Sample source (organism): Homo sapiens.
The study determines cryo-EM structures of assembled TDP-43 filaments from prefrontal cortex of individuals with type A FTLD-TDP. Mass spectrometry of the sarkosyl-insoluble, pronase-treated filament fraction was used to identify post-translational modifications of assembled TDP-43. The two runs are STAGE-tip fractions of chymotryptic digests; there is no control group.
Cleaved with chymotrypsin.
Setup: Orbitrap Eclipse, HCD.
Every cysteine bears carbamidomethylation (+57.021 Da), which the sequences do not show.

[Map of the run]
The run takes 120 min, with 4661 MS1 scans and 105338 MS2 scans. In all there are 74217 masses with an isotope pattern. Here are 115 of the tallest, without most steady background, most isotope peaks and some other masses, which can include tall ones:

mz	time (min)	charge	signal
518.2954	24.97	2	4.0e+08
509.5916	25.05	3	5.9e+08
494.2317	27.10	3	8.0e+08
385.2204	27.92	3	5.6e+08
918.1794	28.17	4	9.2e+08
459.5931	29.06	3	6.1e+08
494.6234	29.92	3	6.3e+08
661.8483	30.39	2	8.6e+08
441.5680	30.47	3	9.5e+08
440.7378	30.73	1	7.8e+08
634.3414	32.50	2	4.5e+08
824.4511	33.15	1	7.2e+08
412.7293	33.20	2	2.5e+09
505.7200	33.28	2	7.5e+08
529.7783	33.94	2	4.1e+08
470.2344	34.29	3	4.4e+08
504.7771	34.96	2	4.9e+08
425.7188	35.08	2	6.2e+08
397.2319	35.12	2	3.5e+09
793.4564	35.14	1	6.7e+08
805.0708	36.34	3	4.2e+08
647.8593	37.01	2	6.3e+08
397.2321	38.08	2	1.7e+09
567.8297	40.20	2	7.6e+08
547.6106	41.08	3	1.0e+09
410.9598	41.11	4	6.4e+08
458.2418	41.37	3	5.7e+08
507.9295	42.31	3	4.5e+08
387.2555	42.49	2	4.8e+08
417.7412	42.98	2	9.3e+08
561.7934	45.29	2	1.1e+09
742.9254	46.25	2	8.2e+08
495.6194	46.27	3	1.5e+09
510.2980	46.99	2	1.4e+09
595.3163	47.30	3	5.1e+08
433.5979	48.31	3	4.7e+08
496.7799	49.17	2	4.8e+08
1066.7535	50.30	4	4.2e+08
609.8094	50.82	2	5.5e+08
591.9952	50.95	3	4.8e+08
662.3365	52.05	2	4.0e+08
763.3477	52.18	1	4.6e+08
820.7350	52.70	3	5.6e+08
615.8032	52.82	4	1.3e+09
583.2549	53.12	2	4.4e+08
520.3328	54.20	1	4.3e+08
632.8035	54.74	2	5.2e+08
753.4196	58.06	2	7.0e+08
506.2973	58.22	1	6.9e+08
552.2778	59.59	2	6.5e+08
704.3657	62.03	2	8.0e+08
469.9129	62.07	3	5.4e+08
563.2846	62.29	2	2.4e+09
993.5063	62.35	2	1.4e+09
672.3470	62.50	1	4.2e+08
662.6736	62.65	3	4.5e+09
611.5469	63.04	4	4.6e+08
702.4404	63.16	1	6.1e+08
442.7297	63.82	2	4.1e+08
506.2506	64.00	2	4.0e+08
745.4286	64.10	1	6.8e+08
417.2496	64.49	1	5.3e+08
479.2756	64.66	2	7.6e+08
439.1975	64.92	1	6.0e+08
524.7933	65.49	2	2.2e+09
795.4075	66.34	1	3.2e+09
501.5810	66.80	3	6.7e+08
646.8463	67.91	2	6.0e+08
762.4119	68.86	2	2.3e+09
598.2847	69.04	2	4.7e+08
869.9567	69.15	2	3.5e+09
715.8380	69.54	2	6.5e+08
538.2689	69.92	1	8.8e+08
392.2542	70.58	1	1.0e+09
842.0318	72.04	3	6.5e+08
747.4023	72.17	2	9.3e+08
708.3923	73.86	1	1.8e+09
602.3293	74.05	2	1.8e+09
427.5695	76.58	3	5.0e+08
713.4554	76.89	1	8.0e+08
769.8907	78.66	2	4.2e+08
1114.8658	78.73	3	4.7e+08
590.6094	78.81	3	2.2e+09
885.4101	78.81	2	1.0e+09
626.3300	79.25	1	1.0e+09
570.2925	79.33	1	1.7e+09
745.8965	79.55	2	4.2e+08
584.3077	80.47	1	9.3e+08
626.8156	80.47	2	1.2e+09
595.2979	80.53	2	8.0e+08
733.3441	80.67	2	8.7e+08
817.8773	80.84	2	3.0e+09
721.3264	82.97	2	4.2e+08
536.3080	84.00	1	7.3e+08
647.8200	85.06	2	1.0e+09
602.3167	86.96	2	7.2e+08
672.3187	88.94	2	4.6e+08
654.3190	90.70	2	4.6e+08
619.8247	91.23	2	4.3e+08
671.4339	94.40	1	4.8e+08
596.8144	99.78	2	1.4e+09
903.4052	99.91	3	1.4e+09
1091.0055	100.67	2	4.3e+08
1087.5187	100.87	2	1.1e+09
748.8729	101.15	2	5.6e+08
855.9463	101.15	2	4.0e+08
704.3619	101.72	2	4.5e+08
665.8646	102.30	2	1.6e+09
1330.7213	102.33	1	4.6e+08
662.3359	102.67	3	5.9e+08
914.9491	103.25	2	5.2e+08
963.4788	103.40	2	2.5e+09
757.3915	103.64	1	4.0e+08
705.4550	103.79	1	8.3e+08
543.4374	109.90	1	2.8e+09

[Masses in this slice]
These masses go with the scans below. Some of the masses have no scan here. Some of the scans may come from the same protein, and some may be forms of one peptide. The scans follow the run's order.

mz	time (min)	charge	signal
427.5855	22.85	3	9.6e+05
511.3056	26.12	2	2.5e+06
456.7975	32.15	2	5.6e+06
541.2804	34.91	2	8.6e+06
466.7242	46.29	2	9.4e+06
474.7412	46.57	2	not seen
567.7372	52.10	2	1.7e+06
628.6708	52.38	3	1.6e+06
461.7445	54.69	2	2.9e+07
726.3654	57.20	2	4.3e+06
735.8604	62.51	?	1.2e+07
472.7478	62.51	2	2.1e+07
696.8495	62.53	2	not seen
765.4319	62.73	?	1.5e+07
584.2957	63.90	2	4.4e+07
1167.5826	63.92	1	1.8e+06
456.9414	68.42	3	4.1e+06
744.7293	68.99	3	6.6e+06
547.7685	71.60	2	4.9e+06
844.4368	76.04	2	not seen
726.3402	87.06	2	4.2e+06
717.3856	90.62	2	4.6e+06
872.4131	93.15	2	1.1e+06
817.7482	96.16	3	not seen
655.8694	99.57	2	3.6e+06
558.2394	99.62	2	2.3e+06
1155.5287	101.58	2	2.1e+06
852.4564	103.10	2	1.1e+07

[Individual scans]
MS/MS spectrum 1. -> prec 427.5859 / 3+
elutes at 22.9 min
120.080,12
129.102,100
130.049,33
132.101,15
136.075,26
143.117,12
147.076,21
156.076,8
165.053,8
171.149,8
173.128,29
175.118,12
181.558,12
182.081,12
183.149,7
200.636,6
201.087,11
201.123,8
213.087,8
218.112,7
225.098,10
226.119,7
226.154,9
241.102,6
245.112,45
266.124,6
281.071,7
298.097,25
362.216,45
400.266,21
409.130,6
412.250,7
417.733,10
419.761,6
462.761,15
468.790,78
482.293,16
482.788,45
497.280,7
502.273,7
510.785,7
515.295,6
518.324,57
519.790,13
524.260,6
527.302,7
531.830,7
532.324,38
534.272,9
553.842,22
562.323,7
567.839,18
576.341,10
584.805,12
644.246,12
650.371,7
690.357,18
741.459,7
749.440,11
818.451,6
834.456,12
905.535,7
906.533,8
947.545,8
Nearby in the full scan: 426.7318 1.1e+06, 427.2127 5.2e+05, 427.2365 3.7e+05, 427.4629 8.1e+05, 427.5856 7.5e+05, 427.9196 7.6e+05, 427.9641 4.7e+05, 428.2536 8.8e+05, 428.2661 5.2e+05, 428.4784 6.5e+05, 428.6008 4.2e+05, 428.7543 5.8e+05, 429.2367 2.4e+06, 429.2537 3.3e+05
Suggested sequence: VVRPRDQIVAQ (90%)
From: Roundabout homolog 2 (ROBO2, Q9HCK4)
Peak annotations:
- y1, 147.076
- y2, 218.112
- b6++, 362.216
- b8++, 482.788
- b9++, 532.324
- b10++, 567.839
- y1-NH3, 130.049
- y2-NH3, 201.087
- b7-NH3, 834.456
- b7-NH3++, 417.733
- b8-NH3, 947.545
- a2, 171.149

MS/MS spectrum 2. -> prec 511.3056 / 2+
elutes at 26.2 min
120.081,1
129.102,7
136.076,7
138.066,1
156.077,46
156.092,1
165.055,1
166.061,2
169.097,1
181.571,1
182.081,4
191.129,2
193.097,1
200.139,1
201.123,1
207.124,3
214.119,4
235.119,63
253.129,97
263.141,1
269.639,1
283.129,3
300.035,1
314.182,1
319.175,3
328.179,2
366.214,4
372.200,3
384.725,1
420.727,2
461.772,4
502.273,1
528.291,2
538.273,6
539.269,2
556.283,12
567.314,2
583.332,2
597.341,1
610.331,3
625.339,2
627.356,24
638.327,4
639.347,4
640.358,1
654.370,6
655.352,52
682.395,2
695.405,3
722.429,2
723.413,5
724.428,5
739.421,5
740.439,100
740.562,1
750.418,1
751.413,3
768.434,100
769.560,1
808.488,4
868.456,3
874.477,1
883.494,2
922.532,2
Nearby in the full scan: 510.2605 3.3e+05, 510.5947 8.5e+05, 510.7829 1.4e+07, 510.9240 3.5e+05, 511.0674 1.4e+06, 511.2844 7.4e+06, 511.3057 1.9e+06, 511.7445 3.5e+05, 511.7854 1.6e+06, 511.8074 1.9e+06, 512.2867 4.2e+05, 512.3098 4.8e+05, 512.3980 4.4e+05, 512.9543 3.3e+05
Suggested sequence: VNLKKGVTY (90%)
From: Roundabout homolog 2 (ROBO2, Q9HCK4)
Peak annotations:
- y1, 182.081
- y2, 283.129
- y5, 567.314
- y6, 695.405
- y7, 808.488
- y8, 922.532
- y8++, 461.772
- b2, 214.119
- immonium Y, 136.076

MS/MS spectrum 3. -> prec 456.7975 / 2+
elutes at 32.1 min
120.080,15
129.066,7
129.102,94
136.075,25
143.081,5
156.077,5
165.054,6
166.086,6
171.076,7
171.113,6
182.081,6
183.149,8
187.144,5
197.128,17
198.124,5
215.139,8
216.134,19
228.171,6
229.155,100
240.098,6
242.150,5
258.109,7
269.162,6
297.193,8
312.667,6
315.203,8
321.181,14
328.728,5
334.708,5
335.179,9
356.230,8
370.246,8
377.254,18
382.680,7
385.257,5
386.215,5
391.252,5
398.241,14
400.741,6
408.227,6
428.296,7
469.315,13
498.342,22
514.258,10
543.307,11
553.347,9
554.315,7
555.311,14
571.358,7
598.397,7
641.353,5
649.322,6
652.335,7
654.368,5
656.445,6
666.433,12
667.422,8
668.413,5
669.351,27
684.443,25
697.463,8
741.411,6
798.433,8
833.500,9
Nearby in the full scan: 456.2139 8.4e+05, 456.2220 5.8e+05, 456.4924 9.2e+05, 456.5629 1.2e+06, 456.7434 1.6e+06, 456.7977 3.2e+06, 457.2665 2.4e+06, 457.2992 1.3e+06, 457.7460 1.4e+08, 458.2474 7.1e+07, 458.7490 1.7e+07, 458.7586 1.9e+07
Suggested sequence: SKVKQLPL (99%)
From: Clathrin heavy chain 1 (CLTC, Q00610)
Peak annotations:
- y2, 229.155
- y5, 598.397
- y6, 697.463
- b2, 216.134
- b3, 315.203
- b5, 571.358
- b6, 684.443
- b7++, 391.252
- b2-H2O, 198.124
- b3-H2O, 297.193
- b5-H2O, 553.347
- b6-H2O, 666.433
- b6-NH3, 667.422
- a6, 656.445
- int. VKQ, 356.230
- int. KQL, 370.246
- int. VKQL, 469.315

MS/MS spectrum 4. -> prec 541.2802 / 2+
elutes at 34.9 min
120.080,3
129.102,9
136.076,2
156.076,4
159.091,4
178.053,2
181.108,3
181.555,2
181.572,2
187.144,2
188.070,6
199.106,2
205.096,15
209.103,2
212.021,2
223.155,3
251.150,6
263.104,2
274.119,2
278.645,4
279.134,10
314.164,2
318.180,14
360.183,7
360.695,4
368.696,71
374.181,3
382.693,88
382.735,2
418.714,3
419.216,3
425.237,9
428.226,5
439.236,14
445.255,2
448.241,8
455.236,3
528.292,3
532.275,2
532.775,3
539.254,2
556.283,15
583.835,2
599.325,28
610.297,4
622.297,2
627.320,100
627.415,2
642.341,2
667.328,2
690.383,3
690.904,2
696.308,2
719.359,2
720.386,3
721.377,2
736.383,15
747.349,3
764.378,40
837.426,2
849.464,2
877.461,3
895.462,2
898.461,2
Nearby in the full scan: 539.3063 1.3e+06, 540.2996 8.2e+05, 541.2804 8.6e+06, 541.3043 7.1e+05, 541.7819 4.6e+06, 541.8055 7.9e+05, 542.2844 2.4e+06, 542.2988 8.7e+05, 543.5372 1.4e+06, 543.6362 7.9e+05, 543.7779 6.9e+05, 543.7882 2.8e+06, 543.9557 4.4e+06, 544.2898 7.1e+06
Suggested sequence: RAAEQAHLW (99%)
From: Clathrin heavy chain 1 (CLTC, Q00610) (or a close relative)
Peak annotations:
- y1, 205.096
- y2, 318.180
- y3, 455.236
- b4, 428.226
- b5, 556.283
- b5++, 278.645
- b6, 627.320
- b6++, 314.164
- b7, 764.378
- b7++, 382.693
- b8, 877.461
- b8++, 439.236
- b5-NH3, 539.254
- b6-NH3, 610.297
- b7-NH3, 747.349
- b7-NH3++, 374.181
- a5, 528.292
- a6, 599.325
- a7, 736.383
- a8, 849.464
- precursor-H2O++, 532.275
- int. AH-CO, 181.108
- int. AH, 209.103
- int. HL-CO, 223.155
- int. HL, 251.150
- immonium W, 159.091
- precursor-H2O++ iso1, 532.775

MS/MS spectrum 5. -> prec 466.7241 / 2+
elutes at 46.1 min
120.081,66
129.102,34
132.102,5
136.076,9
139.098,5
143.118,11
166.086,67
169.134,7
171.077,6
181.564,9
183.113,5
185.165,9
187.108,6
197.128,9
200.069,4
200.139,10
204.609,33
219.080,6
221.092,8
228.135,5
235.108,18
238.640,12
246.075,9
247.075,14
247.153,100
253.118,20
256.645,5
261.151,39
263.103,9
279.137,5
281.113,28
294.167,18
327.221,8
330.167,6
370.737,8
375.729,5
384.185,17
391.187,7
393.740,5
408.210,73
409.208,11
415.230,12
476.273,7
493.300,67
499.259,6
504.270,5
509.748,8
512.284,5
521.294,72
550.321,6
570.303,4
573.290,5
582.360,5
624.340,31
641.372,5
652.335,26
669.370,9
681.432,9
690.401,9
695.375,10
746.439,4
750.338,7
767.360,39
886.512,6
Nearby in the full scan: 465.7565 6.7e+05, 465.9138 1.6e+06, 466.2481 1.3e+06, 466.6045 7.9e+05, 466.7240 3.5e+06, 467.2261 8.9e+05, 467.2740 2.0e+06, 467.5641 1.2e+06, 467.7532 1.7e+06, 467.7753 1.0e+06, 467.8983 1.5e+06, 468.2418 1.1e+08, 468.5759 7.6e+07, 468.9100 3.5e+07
Suggested sequence: RHNIMDF (99%)
From: Clathrin heavy chain 1 (CLTC, Q00610)
Peak annotations:
- y1, 166.086
- y2, 281.113
- b2, 294.167
- b3, 408.210
- b4, 521.294
- b4++, 261.151
- b5, 652.335
- b6, 767.360
- b6++, 384.185
- y2-H2O, 263.103
- b3-NH3, 391.187
- b4-NH3, 504.270
- b6-NH3, 750.338
- a4, 493.300
- a5, 624.340
- int. NI-CO, 200.139
- int. MD-CO, 219.080
- int. NI, 228.135
- int. MD, 247.075
- immonium F, 120.081

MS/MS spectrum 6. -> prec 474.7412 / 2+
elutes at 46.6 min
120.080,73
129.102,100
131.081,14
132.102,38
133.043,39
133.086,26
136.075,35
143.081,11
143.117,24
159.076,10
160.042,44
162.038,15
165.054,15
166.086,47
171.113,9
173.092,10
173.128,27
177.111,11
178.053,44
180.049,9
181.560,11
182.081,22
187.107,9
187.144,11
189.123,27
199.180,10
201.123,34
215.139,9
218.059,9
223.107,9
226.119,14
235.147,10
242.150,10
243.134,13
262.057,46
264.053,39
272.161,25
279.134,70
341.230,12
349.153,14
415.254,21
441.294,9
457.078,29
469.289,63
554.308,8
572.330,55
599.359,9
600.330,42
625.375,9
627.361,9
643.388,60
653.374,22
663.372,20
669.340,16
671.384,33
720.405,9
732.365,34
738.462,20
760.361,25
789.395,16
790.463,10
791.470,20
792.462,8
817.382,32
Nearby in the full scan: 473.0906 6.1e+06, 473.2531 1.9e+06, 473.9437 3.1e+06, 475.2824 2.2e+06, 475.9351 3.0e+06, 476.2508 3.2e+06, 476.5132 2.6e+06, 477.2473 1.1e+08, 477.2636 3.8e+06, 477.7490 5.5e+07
Suggested sequence: RLAQMCGL (99%)
From: Clathrin heavy chain 1 (CLTC, Q00610)
Peak annotations:
- y1, 132.102
- y2, 189.123
- y3, 349.153
- b3, 341.230
- b4, 469.289
- b4++, 235.147
- b5, 600.330
- b6, 760.361
- b7, 817.382
- y2-H2O, 171.113
- a4, 441.294
- a5, 572.330
- a6, 732.365
- immonium C(cam), 133.043

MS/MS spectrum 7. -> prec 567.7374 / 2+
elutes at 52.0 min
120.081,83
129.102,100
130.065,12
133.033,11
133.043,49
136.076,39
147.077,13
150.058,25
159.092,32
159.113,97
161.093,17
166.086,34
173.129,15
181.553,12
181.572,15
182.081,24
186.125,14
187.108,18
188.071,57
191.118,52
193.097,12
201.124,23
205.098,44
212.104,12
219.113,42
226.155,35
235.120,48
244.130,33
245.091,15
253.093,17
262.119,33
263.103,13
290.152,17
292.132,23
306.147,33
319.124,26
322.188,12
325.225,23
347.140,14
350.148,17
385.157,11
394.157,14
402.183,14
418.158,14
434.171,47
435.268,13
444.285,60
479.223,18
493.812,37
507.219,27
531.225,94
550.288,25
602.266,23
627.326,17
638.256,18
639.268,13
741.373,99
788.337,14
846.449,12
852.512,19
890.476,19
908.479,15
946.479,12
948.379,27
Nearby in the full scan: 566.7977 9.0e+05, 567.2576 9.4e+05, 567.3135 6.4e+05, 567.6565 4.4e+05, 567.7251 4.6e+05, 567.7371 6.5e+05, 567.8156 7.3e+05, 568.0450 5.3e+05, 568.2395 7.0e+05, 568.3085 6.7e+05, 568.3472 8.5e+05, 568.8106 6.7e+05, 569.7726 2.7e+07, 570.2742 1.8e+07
Suggested sequence: SVCWAPHDY (99%)
From: Protein SEC13 homolog (SEC13, P55735)
Peak annotations:
- y1, 182.081
- y3, 434.171
- y4, 531.225
- y5, 602.266
- y6, 788.337
- y7, 948.379
- b2, 187.108
- b3, 347.140
- a2, 159.113
- int. PHD, 350.148
- int. CWA, 418.158
- immonium C(cam), 133.043
- immonium Y, 136.076
- immonium W, 159.092

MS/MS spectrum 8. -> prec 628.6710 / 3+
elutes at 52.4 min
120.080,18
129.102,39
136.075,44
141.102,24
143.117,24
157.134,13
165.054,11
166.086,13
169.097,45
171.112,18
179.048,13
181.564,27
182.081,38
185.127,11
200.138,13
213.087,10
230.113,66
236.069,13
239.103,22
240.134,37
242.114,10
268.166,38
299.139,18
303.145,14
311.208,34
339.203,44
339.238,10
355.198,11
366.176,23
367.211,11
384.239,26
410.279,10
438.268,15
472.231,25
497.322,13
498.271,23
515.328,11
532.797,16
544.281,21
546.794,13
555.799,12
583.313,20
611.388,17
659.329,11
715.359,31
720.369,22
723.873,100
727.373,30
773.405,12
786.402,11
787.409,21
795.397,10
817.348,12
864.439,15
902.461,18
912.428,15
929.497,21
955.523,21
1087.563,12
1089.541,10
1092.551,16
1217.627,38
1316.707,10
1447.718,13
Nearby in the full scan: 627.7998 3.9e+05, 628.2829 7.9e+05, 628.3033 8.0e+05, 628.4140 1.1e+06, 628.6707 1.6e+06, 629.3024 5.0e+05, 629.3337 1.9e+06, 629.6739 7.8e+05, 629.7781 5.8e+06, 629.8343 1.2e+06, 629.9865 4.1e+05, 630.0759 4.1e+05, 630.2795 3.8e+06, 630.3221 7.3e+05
Suggested sequence: APAVVPGSLIDHPSGQKPN (90%)
From: Protein SEC13 homolog (SEC13, P55735)
Peak annotations:
- y2, 230.113
- y7, 727.373
- y8, 864.439
- y10, 1092.551
- y14++, 723.873
- y15++, 773.405
- b2, 169.097
- b3, 240.134
- b4, 339.203
- b5, 438.268
- y2-NH3, 213.087
- y14-NH3++, 715.359
- a2, 141.102
- a4, 311.208
- a5, 410.279
- int. PGS, 242.114
- int. PAV, 268.166
- int. PGSL, 355.198
- int. IDH, 366.176
- int. PSGQK, 498.271
- int. PGSLID, 583.313

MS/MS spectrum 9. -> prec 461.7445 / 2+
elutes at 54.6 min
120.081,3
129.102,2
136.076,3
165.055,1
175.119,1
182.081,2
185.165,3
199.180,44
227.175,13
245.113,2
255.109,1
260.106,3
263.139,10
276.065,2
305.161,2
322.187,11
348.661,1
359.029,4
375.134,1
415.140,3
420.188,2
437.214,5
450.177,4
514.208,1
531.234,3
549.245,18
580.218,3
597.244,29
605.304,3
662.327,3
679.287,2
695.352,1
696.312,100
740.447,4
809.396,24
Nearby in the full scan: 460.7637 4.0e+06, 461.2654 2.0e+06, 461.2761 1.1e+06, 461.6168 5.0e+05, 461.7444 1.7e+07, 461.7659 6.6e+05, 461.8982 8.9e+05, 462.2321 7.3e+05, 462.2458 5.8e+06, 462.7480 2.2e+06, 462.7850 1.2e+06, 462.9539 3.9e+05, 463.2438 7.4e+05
Suggested sequence: IIVCDRF (99%)
From: Clathrin heavy chain 1 (CLTC, Q00610) (or a close relative)
Peak annotations:
- y2, 322.187
- y3, 437.214
- y4, 597.244
- y5, 696.312
- y5++, 348.661
- y6, 809.396
- b2, 227.175
- y2-NH3, 305.161
- y3-NH3, 420.188
- y4-NH3, 580.218
- y5-NH3, 679.287
- a2, 199.180
- int. VC, 260.106
- int. CD, 276.065
- int. VCD, 375.134
- int. VCDR, 531.234
- immonium F, 120.081

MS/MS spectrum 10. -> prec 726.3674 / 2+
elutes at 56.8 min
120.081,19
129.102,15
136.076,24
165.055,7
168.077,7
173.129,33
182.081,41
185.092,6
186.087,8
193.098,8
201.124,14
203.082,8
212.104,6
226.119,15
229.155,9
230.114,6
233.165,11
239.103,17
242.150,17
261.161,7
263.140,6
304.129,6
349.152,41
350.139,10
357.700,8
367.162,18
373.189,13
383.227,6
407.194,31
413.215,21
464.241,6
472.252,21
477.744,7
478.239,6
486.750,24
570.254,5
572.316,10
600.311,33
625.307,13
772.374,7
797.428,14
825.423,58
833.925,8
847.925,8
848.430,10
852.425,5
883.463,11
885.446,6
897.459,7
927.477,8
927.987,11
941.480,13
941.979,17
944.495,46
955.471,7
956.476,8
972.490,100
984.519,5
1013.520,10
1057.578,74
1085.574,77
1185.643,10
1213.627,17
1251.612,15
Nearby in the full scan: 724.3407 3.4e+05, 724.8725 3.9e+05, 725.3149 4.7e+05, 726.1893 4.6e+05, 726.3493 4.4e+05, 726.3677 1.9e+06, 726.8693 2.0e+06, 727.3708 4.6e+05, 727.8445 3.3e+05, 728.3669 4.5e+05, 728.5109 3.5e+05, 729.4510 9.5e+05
Suggested sequence: TVDRQPQFIQGY (99%)
From: Roundabout homolog 2 (ROBO2, Q9HCK4)
Peak annotations:
- y1, 182.081
- y2, 239.103
- y3, 367.162
- y7, 852.425
- y10, 1251.612
- b2, 201.124
- b4, 472.252
- b5, 600.311
- b7, 825.423
- b7++, 413.215
- b8, 972.490
- b8++, 486.750
- b9, 1085.574
- b10, 1213.627
- y3-H2O, 349.152
- y3-NH3, 350.139
- b8-NH3, 955.471
- b8-H2O++, 477.744
- b8-NH3++, 478.239
- a2, 173.129
- a5, 572.316
- a7, 797.428
- a8, 944.495
- a9, 1057.578
- a10, 1185.643
- int. QG, 186.087
- int. QP, 226.119
- int. FI-CO, 233.165
- int. IQ, 242.150
- int. FI, 261.161
- int. PQF, 373.189
- immonium F, 120.081
- immonium Y, 136.076
- b8-NH3 iso1, 956.476

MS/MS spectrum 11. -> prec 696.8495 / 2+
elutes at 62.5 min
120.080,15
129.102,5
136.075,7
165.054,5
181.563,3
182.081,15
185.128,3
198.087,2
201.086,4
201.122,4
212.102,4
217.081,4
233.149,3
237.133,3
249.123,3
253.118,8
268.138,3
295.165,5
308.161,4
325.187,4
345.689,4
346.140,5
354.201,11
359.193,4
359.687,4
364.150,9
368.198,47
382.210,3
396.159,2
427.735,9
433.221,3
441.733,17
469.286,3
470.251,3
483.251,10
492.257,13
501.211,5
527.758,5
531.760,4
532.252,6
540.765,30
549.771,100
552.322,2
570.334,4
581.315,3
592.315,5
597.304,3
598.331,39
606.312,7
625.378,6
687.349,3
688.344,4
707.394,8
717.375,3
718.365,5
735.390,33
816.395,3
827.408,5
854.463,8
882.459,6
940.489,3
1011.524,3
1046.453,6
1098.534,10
Suggested sequence: QRALEHFTDLY (99%)
From: Clathrin heavy chain 1 (CLTC, Q00610)
Peak annotations:
- y1, 182.081
- y2, 295.165
- b4, 469.286
- b5, 598.331
- b6, 735.390
- b6++, 368.198
- b7, 882.459
- b7++, 441.733
- b8++, 492.257
- b9, 1098.534
- b9++, 549.771
- b10++, 606.312
- b2-NH3, 268.138
- b6-H2O, 717.375
- b6-NH3, 718.365
- b6-H2O++, 359.193
- b6-NH3++, 359.687
- b7-NH3++, 433.221
- b8-H2O++, 483.251
- b9-H2O++, 540.765
- b10-H2O++, 597.304
- a5, 570.334
- a6, 707.394
- a7, 854.463
- int. AL, 185.128
- int. TD, 217.081
- int. FT, 249.123
- int. FTD-H2O, 346.140
- int. FTD, 364.150
- int. HFTD, 501.211
- immonium F, 120.080
- immonium Y, 136.075

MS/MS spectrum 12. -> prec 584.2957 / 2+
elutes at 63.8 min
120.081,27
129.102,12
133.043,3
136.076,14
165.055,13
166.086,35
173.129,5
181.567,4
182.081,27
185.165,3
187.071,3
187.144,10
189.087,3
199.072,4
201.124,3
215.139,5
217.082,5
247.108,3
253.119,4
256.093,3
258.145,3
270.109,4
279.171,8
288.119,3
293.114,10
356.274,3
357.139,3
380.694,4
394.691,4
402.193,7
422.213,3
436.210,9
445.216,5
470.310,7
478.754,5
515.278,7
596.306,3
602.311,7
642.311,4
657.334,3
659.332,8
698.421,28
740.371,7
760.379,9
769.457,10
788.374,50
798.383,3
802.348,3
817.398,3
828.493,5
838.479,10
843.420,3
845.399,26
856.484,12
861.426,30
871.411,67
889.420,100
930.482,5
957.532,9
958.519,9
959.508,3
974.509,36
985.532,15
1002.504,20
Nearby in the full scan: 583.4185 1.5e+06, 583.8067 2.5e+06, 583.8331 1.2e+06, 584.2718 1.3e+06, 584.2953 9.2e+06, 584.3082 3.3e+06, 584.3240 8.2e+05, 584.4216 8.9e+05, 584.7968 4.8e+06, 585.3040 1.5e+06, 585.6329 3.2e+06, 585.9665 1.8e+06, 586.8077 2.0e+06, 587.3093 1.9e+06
Suggested sequence: MNRISGETIF (98%)
From: Clathrin heavy chain 1 (CLTC, Q00610)
Peak annotations:
- y1, 166.086
- y2, 279.171
- b3, 402.193
- b4, 515.278
- b5, 602.311
- b6, 659.332
- b7, 788.374
- b7++, 394.691
- b8, 889.420
- b8++, 445.216
- b9, 1002.504
- b6-NH3, 642.311
- b8-H2O, 871.411
- b8-H2O++, 436.210
- a7, 760.379
- a8, 861.426
- a9, 974.509
- int. IS-CO, 173.129
- int. GE, 187.071
- int. TI-CO, 187.144
- int. IS, 201.124
- int. TI, 215.139
- int. ISG, 258.145
- int. GET-H2O, 270.109
- int. GET, 288.119
- immonium F, 120.081

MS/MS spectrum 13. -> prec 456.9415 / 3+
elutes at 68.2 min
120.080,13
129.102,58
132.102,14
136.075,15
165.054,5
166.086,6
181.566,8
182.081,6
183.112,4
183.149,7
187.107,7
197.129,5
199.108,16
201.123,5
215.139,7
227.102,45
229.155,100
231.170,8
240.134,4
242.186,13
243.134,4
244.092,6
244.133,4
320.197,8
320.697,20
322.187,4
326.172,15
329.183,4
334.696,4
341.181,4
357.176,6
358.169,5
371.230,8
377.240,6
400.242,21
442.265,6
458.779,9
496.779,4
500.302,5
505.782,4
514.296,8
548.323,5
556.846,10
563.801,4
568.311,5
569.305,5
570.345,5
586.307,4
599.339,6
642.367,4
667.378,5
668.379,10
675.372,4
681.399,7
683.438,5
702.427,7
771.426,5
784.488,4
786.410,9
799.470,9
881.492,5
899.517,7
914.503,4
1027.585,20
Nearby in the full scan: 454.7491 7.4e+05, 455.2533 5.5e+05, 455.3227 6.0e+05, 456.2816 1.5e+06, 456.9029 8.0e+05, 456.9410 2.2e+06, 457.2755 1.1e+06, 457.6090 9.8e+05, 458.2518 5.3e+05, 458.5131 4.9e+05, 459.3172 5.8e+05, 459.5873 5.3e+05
Suggested sequence: LKEAKLTDQLPL (99%)
From: Clathrin heavy chain 1 (CLTC, Q00610) (or a close relative)
Peak annotations:
- y1, 132.102
- y2, 229.155
- y7, 799.470
- b2, 242.186
- b3, 371.230
- b4, 442.265
- b6, 683.438
- b7, 784.488
- b8, 899.517
- b9, 1027.585
- b9++, 514.296
- b8-H2O, 881.492
- b9-NH3++, 505.782
- int. KEA, 329.183
- int. DQL, 357.176

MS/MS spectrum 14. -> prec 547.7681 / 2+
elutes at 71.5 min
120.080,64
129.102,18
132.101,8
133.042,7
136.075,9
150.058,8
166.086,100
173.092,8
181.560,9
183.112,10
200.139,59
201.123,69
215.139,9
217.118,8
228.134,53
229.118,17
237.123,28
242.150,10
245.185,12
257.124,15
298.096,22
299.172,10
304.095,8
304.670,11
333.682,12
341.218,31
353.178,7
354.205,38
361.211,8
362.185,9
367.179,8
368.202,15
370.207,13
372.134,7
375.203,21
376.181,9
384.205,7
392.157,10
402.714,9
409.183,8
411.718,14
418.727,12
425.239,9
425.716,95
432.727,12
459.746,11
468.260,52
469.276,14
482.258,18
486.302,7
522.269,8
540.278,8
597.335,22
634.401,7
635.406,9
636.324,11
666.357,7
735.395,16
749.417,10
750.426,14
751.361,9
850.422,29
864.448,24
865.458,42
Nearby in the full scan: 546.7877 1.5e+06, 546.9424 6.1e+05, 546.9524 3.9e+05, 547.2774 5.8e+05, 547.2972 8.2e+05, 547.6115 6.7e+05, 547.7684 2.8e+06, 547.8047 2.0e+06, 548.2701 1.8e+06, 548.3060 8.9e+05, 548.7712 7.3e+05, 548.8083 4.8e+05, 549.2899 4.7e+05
Suggested sequence: NLIQQCTAF (99%)
From: Clathrin heavy chain 1 (CLTC, Q00610)
Peak annotations:
- y1, 166.086
- y2, 237.123
- b2, 228.134
- b3, 341.218
- b4, 469.276
- b5, 597.335
- a2, 200.139
- int. IQQ, 370.207
- immonium F, 120.080
- immonium C(cam), 133.042

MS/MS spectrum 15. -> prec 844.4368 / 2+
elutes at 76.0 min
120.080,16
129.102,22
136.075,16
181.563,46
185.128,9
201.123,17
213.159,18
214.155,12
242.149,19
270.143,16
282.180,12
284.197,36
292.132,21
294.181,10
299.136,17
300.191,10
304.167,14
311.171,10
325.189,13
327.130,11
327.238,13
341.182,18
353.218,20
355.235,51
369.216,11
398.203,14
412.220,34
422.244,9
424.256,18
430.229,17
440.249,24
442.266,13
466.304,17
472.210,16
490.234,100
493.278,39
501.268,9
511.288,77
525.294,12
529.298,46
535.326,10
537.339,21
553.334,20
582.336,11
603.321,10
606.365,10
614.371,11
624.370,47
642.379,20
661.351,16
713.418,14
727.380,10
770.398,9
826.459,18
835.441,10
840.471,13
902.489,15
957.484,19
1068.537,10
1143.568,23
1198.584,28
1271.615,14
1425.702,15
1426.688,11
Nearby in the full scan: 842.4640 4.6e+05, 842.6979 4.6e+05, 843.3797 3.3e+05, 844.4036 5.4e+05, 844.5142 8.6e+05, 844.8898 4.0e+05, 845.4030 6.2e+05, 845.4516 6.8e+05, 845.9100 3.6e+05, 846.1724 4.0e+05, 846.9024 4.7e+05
Suggested sequence: no peptide assigned

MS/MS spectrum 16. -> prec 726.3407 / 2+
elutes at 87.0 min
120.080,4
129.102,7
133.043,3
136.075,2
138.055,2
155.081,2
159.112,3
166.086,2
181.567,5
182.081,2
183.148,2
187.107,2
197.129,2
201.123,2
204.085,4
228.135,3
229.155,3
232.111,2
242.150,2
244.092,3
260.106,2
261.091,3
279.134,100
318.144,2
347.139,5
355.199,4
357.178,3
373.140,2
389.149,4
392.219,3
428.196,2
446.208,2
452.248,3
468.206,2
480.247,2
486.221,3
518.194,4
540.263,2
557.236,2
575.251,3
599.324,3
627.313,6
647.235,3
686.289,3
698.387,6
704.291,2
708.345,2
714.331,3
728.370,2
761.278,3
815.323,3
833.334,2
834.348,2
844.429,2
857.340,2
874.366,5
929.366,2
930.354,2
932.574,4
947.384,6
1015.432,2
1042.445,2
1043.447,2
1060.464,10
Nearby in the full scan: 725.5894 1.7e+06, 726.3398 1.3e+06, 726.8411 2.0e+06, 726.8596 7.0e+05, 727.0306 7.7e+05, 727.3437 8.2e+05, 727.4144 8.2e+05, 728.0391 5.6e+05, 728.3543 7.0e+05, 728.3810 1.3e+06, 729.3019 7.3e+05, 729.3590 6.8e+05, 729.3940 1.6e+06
Suggested sequence: SVCVEEENIIPY (99%)
From: Clathrin heavy chain 1 (CLTC, Q00610)
Peak annotations:
- y1, 182.081
- y2, 279.134
- y3, 392.219
- b2, 187.107
- b3, 347.139
- b4, 446.208
- b5, 575.251
- b6, 704.291
- b7, 833.334
- b8, 947.384
- b9, 1060.464
- b4-H2O, 428.196
- b5-H2O, 557.236
- b6-H2O, 686.289
- b7-H2O, 815.323
- b8-H2O, 929.366
- b8-NH3, 930.354
- b9-H2O, 1042.445
- b9-NH3, 1043.447
- a2, 159.112
- int. NI, 228.135
- int. VC-CO, 232.111
- int. EN, 244.092
- int. VC, 260.106
- int. ENI, 357.178
- int. CVE, 389.149
- int. EENI, 486.221
- int. CVEE, 518.194
- immonium C(cam), 133.043
- immonium Y, 136.075

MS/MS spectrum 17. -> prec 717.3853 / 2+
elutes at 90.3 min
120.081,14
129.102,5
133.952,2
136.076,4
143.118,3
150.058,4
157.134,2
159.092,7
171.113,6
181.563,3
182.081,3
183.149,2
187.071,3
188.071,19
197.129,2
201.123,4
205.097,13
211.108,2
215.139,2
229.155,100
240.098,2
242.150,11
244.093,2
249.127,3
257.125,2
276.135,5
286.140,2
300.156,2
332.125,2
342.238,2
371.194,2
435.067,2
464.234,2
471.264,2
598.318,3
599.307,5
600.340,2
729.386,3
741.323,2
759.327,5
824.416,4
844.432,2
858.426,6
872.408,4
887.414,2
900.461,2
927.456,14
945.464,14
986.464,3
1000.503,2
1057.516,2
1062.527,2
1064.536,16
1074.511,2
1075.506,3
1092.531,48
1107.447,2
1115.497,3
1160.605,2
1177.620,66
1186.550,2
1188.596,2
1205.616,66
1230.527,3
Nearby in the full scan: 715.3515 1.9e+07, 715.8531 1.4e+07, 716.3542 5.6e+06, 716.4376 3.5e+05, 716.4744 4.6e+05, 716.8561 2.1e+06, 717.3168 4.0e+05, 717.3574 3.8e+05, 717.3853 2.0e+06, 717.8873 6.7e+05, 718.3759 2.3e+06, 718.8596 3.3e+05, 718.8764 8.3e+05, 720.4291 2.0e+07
Suggested sequence: RLQTTEESFIPL (99%)
From: Coatomer subunit delta (ARCN1, P48444)
Peak annotations:
- y2, 229.155
- y3, 342.238
- b5, 600.340
- b6, 729.386
- b7, 858.426
- b8, 945.464
- b9, 1092.531
- b10, 1205.616
- b8-H2O, 927.456
- b8-H2O++, 464.234
- b9-H2O, 1074.511
- b9-NH3, 1075.506
- b10-NH3, 1188.596
- a9, 1064.536
- a10, 1177.620
- int. LQ, 242.150
- immonium F, 120.081

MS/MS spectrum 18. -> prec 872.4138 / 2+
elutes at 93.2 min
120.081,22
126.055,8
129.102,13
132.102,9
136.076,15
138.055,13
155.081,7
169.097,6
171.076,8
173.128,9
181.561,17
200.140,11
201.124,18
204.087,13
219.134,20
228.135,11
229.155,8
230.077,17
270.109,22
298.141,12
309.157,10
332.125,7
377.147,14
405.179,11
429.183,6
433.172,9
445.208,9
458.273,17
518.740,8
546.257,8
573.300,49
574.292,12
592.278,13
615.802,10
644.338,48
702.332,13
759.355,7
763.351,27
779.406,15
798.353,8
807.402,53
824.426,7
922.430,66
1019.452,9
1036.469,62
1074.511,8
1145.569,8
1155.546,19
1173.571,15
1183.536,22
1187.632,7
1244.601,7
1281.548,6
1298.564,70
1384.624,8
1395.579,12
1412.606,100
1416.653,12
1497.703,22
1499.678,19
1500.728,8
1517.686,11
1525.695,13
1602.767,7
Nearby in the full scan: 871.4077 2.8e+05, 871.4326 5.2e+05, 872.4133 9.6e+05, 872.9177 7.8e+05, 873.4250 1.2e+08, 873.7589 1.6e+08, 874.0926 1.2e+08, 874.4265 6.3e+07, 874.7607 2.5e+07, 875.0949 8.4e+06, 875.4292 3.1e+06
Suggested sequence: RTSIDAYDNFDNISL (99%)
From: Clathrin heavy chain 1 (CLTC, Q00610)
Peak annotations:
- y1, 132.102
- y2, 219.134
- b4, 458.273
- b5, 573.300
- b6, 644.338
- b7, 807.402
- b8, 922.430
- b9, 1036.469
- b9++, 518.740
- b10, 1183.536
- b10++, 592.278
- b11, 1298.564
- b12, 1412.606
- b13, 1525.695
- b13++, 763.351
- y2-H2O, 201.124
- b9-NH3, 1019.452
- b11-NH3, 1281.548
- b12-NH3, 1395.579
- b14-NH3++, 798.353
- a7, 779.406
- a10, 1155.546
- a12, 1384.624
- a13, 1497.703
- int. NI-CO, 200.140
- int. NI, 228.135
- int. DN, 230.077
- int. DNF, 377.147
- immonium F, 120.081
- immonium Y, 136.076

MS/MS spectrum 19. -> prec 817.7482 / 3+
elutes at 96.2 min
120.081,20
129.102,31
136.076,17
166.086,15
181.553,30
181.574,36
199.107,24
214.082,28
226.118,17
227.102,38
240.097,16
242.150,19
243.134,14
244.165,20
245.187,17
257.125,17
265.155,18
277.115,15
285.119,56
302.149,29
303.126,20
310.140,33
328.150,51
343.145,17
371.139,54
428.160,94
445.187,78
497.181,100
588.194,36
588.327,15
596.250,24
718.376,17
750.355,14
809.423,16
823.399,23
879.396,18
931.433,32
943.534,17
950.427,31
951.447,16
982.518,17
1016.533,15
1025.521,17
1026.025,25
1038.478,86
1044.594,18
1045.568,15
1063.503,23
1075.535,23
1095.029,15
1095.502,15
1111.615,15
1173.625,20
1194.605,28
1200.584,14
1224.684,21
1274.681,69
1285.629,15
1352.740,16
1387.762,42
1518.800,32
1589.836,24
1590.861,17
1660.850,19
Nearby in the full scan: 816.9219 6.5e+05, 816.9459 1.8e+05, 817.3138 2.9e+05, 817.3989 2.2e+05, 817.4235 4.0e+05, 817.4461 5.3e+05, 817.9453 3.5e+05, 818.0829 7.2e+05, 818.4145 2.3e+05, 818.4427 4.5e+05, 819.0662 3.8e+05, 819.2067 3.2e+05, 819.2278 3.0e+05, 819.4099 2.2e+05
Suggested sequence: GSSAVSGGSTAAMITETIIETDKPK (99%)
From: Coatomer subunit delta (ARCN1, P48444)
Peak annotations:
- y2, 244.165
- y5, 588.327
- y8, 943.534
- y9, 1044.594
- y10, 1173.625
- y11, 1274.681
- y12, 1387.762
- y13, 1518.800
- y14, 1589.836
- y15, 1660.850
- y20++, 1025.521
- b4, 303.126
- y1-H2O, 129.102
- y20-H2O++, 1016.533
- b3-H2O, 214.082
- b4-H2O, 285.119
- y20++ iso1, 1026.025

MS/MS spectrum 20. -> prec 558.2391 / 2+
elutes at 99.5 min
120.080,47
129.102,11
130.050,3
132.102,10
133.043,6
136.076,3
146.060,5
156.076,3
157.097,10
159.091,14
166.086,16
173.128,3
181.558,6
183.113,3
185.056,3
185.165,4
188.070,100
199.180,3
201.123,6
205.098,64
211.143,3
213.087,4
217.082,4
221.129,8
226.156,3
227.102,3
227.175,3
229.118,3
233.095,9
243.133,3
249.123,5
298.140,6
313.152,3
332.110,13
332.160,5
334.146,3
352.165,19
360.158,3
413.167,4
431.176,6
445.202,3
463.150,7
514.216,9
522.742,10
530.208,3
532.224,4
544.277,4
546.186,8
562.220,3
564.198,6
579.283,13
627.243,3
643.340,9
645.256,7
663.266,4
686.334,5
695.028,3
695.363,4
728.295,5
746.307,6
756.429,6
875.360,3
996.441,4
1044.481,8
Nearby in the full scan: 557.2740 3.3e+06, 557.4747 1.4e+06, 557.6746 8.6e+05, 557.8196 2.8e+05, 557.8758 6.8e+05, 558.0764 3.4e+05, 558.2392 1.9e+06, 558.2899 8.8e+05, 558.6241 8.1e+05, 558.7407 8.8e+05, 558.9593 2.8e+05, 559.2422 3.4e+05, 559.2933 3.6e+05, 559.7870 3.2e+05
Suggested sequence: TMTDDVTFW (99%)
From: Clathrin heavy chain 1 (CLTC, Q00610)
Peak annotations:
- y1, 205.098
- y2, 352.165
- b2, 233.095
- b3, 334.146
- b5, 564.198
- b6, 663.266
- b5-H2O, 546.186
- b6-H2O, 645.256
- b7-H2O, 746.307
- int. TDD, 332.110
- int. TDDV, 431.176
- int. MTDD, 463.150
- immonium F, 120.080
- immonium W, 159.091

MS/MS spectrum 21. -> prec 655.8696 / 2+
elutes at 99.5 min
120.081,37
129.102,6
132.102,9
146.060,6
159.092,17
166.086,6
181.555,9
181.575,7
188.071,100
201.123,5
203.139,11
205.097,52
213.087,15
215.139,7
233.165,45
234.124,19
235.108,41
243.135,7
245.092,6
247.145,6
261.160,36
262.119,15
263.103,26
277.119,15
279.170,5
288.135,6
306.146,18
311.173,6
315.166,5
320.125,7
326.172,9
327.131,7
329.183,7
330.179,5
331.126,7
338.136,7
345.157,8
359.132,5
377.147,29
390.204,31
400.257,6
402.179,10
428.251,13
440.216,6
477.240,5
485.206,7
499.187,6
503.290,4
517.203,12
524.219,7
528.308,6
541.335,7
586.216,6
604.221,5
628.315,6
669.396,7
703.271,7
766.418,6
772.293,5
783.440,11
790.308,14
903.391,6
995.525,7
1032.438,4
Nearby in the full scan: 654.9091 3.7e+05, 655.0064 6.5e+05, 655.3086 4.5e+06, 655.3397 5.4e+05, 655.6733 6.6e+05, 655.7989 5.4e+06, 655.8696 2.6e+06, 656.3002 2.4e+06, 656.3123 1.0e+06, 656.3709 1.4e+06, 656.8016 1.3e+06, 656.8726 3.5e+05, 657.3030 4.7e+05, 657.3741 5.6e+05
Suggested sequence: ITNVLQNPDLAL (90%)
From: Clathrin heavy chain 1 (CLTC, Q00610)
Peak annotations:
- y1, 132.102
- y2, 203.139
- y5, 528.308
- b2, 215.139
- b3, 329.183
- b4, 428.251
- b5, 541.335
- b6, 669.396
- b7, 783.440
- b9, 995.525
- b3-H2O, 311.173
- b7-NH3, 766.418
- a4, 400.257

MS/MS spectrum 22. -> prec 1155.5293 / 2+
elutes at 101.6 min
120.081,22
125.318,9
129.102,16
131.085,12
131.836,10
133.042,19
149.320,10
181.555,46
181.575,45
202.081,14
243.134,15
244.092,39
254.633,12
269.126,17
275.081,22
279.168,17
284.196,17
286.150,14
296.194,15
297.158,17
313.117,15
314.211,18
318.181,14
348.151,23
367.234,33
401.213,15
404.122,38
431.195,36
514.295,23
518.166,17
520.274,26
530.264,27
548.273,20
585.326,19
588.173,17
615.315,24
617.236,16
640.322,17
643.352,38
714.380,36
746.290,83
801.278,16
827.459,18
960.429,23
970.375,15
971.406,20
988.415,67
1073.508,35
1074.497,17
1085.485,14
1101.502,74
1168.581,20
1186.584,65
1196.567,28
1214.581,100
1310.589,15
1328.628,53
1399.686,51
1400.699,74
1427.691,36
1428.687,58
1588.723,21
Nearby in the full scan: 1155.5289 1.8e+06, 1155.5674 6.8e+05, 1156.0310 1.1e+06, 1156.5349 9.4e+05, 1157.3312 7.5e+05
Suggested sequence: ERGQCDLELINVCNENSLF (90%)
From: Clathrin heavy chain 1 (CLTC, Q00610)
Peak annotations:
- y2, 279.168
- b2, 286.150
- b6, 746.290
- b8, 988.415
- b9, 1101.502
- b10, 1214.581
- b11, 1328.628
- b12, 1427.691
- b2-NH3, 269.126
- b10-H2O, 1196.567
- a9, 1073.508
- a10, 1186.584
- int. QCD, 404.122
- int. CNEN, 518.166
- immonium F, 120.081
- immonium C(cam), 133.042
- b12 iso1, 1428.687

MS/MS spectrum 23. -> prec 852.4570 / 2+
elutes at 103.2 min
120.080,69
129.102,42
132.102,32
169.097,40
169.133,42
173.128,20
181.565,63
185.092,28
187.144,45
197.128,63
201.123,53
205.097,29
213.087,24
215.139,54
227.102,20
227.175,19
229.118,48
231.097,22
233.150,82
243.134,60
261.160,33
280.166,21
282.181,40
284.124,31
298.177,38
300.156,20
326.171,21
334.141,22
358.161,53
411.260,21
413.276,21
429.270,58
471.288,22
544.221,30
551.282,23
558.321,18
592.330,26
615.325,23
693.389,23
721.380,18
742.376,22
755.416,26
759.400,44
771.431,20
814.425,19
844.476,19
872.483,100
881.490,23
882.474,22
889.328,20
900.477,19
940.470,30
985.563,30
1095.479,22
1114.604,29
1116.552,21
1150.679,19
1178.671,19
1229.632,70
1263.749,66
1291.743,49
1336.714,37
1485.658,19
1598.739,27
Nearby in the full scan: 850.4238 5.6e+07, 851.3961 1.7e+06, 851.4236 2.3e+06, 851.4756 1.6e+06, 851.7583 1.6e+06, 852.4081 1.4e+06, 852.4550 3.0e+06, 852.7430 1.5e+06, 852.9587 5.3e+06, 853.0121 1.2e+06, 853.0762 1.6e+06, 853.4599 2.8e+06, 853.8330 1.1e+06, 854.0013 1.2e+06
Suggested sequence: ITTKNSNILEDLETL (99%)
From: Coatomer subunit delta (ARCN1, P48444)
Peak annotations:
- y1, 132.102
- y2, 233.150
- b2, 215.139
- b5, 558.321
- b7, 759.400
- b8, 872.483
- b9, 985.563
- b10, 1114.604
- b11, 1229.632
- b11++, 615.325
- y7-H2O, 814.425
- b2-H2O, 197.128
- b3-H2O, 298.177
- b7-NH3, 742.376
- a2, 187.144
- int. LED, 358.161

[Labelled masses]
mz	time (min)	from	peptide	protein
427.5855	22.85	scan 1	VVRPRDQIVAQ	ROBO2
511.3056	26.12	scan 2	VNLKKGVTY	ROBO2
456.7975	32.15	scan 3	SKVKQLPL	CLTC
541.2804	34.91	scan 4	RAAEQAHLW	CLTC (or a close relative)
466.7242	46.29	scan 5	RHNIMDF	CLTC
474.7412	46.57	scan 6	RLAQMCGL	CLTC
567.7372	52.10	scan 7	SVCWAPHDY	SEC13
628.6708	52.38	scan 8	APAVVPGSLIDHPSGQKPN	SEC13
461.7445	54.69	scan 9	IIVCDRF	CLTC (or a close relative)
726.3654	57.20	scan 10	TVDRQPQFIQGY	ROBO2
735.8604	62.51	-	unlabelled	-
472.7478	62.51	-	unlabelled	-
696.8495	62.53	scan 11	QRALEHFTDLY	CLTC
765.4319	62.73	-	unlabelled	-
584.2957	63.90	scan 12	MNRISGETIF	CLTC
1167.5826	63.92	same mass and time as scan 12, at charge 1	MNRISGETIF	CLTC
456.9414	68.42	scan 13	LKEAKLTDQLPL	CLTC (or a close relative)
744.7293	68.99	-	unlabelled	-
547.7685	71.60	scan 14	NLIQQCTAF	CLTC
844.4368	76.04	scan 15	unlabelled	-
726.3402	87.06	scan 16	SVCVEEENIIPY	CLTC
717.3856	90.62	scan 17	RLQTTEESFIPL	ARCN1
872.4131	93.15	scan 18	RTSIDAYDNFDNISL	CLTC
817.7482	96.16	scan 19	GSSAVSGGSTAAMITETIIETDKPK	ARCN1
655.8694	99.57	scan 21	ITNVLQNPDLAL	CLTC
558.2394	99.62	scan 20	TMTDDVTFW	CLTC
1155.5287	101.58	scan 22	ERGQCDLELINVCNENSLF	CLTC
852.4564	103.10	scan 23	ITTKNSNILEDLETL	ARCN1

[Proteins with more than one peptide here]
- Scans 1, 2 and 10: 3 peptides of Roundabout homolog 2 (ROBO2, Q9HCK4). These scans cover residues 317-327, 657-668 and 700-708 of its 1378 residues.
- Scans 3, 4, 5, 6, 9, 11, 12, 13, 14, 16, 18, 20, 21 and 22: 14 peptides of Clathrin heavy chain 1 (CLTC, Q00610). These scans cover residues 103-111, 295-304, 326-349, 557-565, 624-634, 763-781, 922-940, 1267-1274, 1350-1358, 1440-1447, 1481-1495 and 1588-1594 of its 1675 residues. 3 of the peptides could also come from a close relative.
- Scans 7 and 8: 2 peptides of Protein SEC13 homolog (SEC13, P55735). These scans cover residues 108-116 and 159-177 of its 322 residues.
- Scans 17, 19 and 23: 3 peptides of Coatomer subunit delta (ARCN1, P48444). These scans cover residues 69-83, 187-211 and 365-376 of its 511 residues.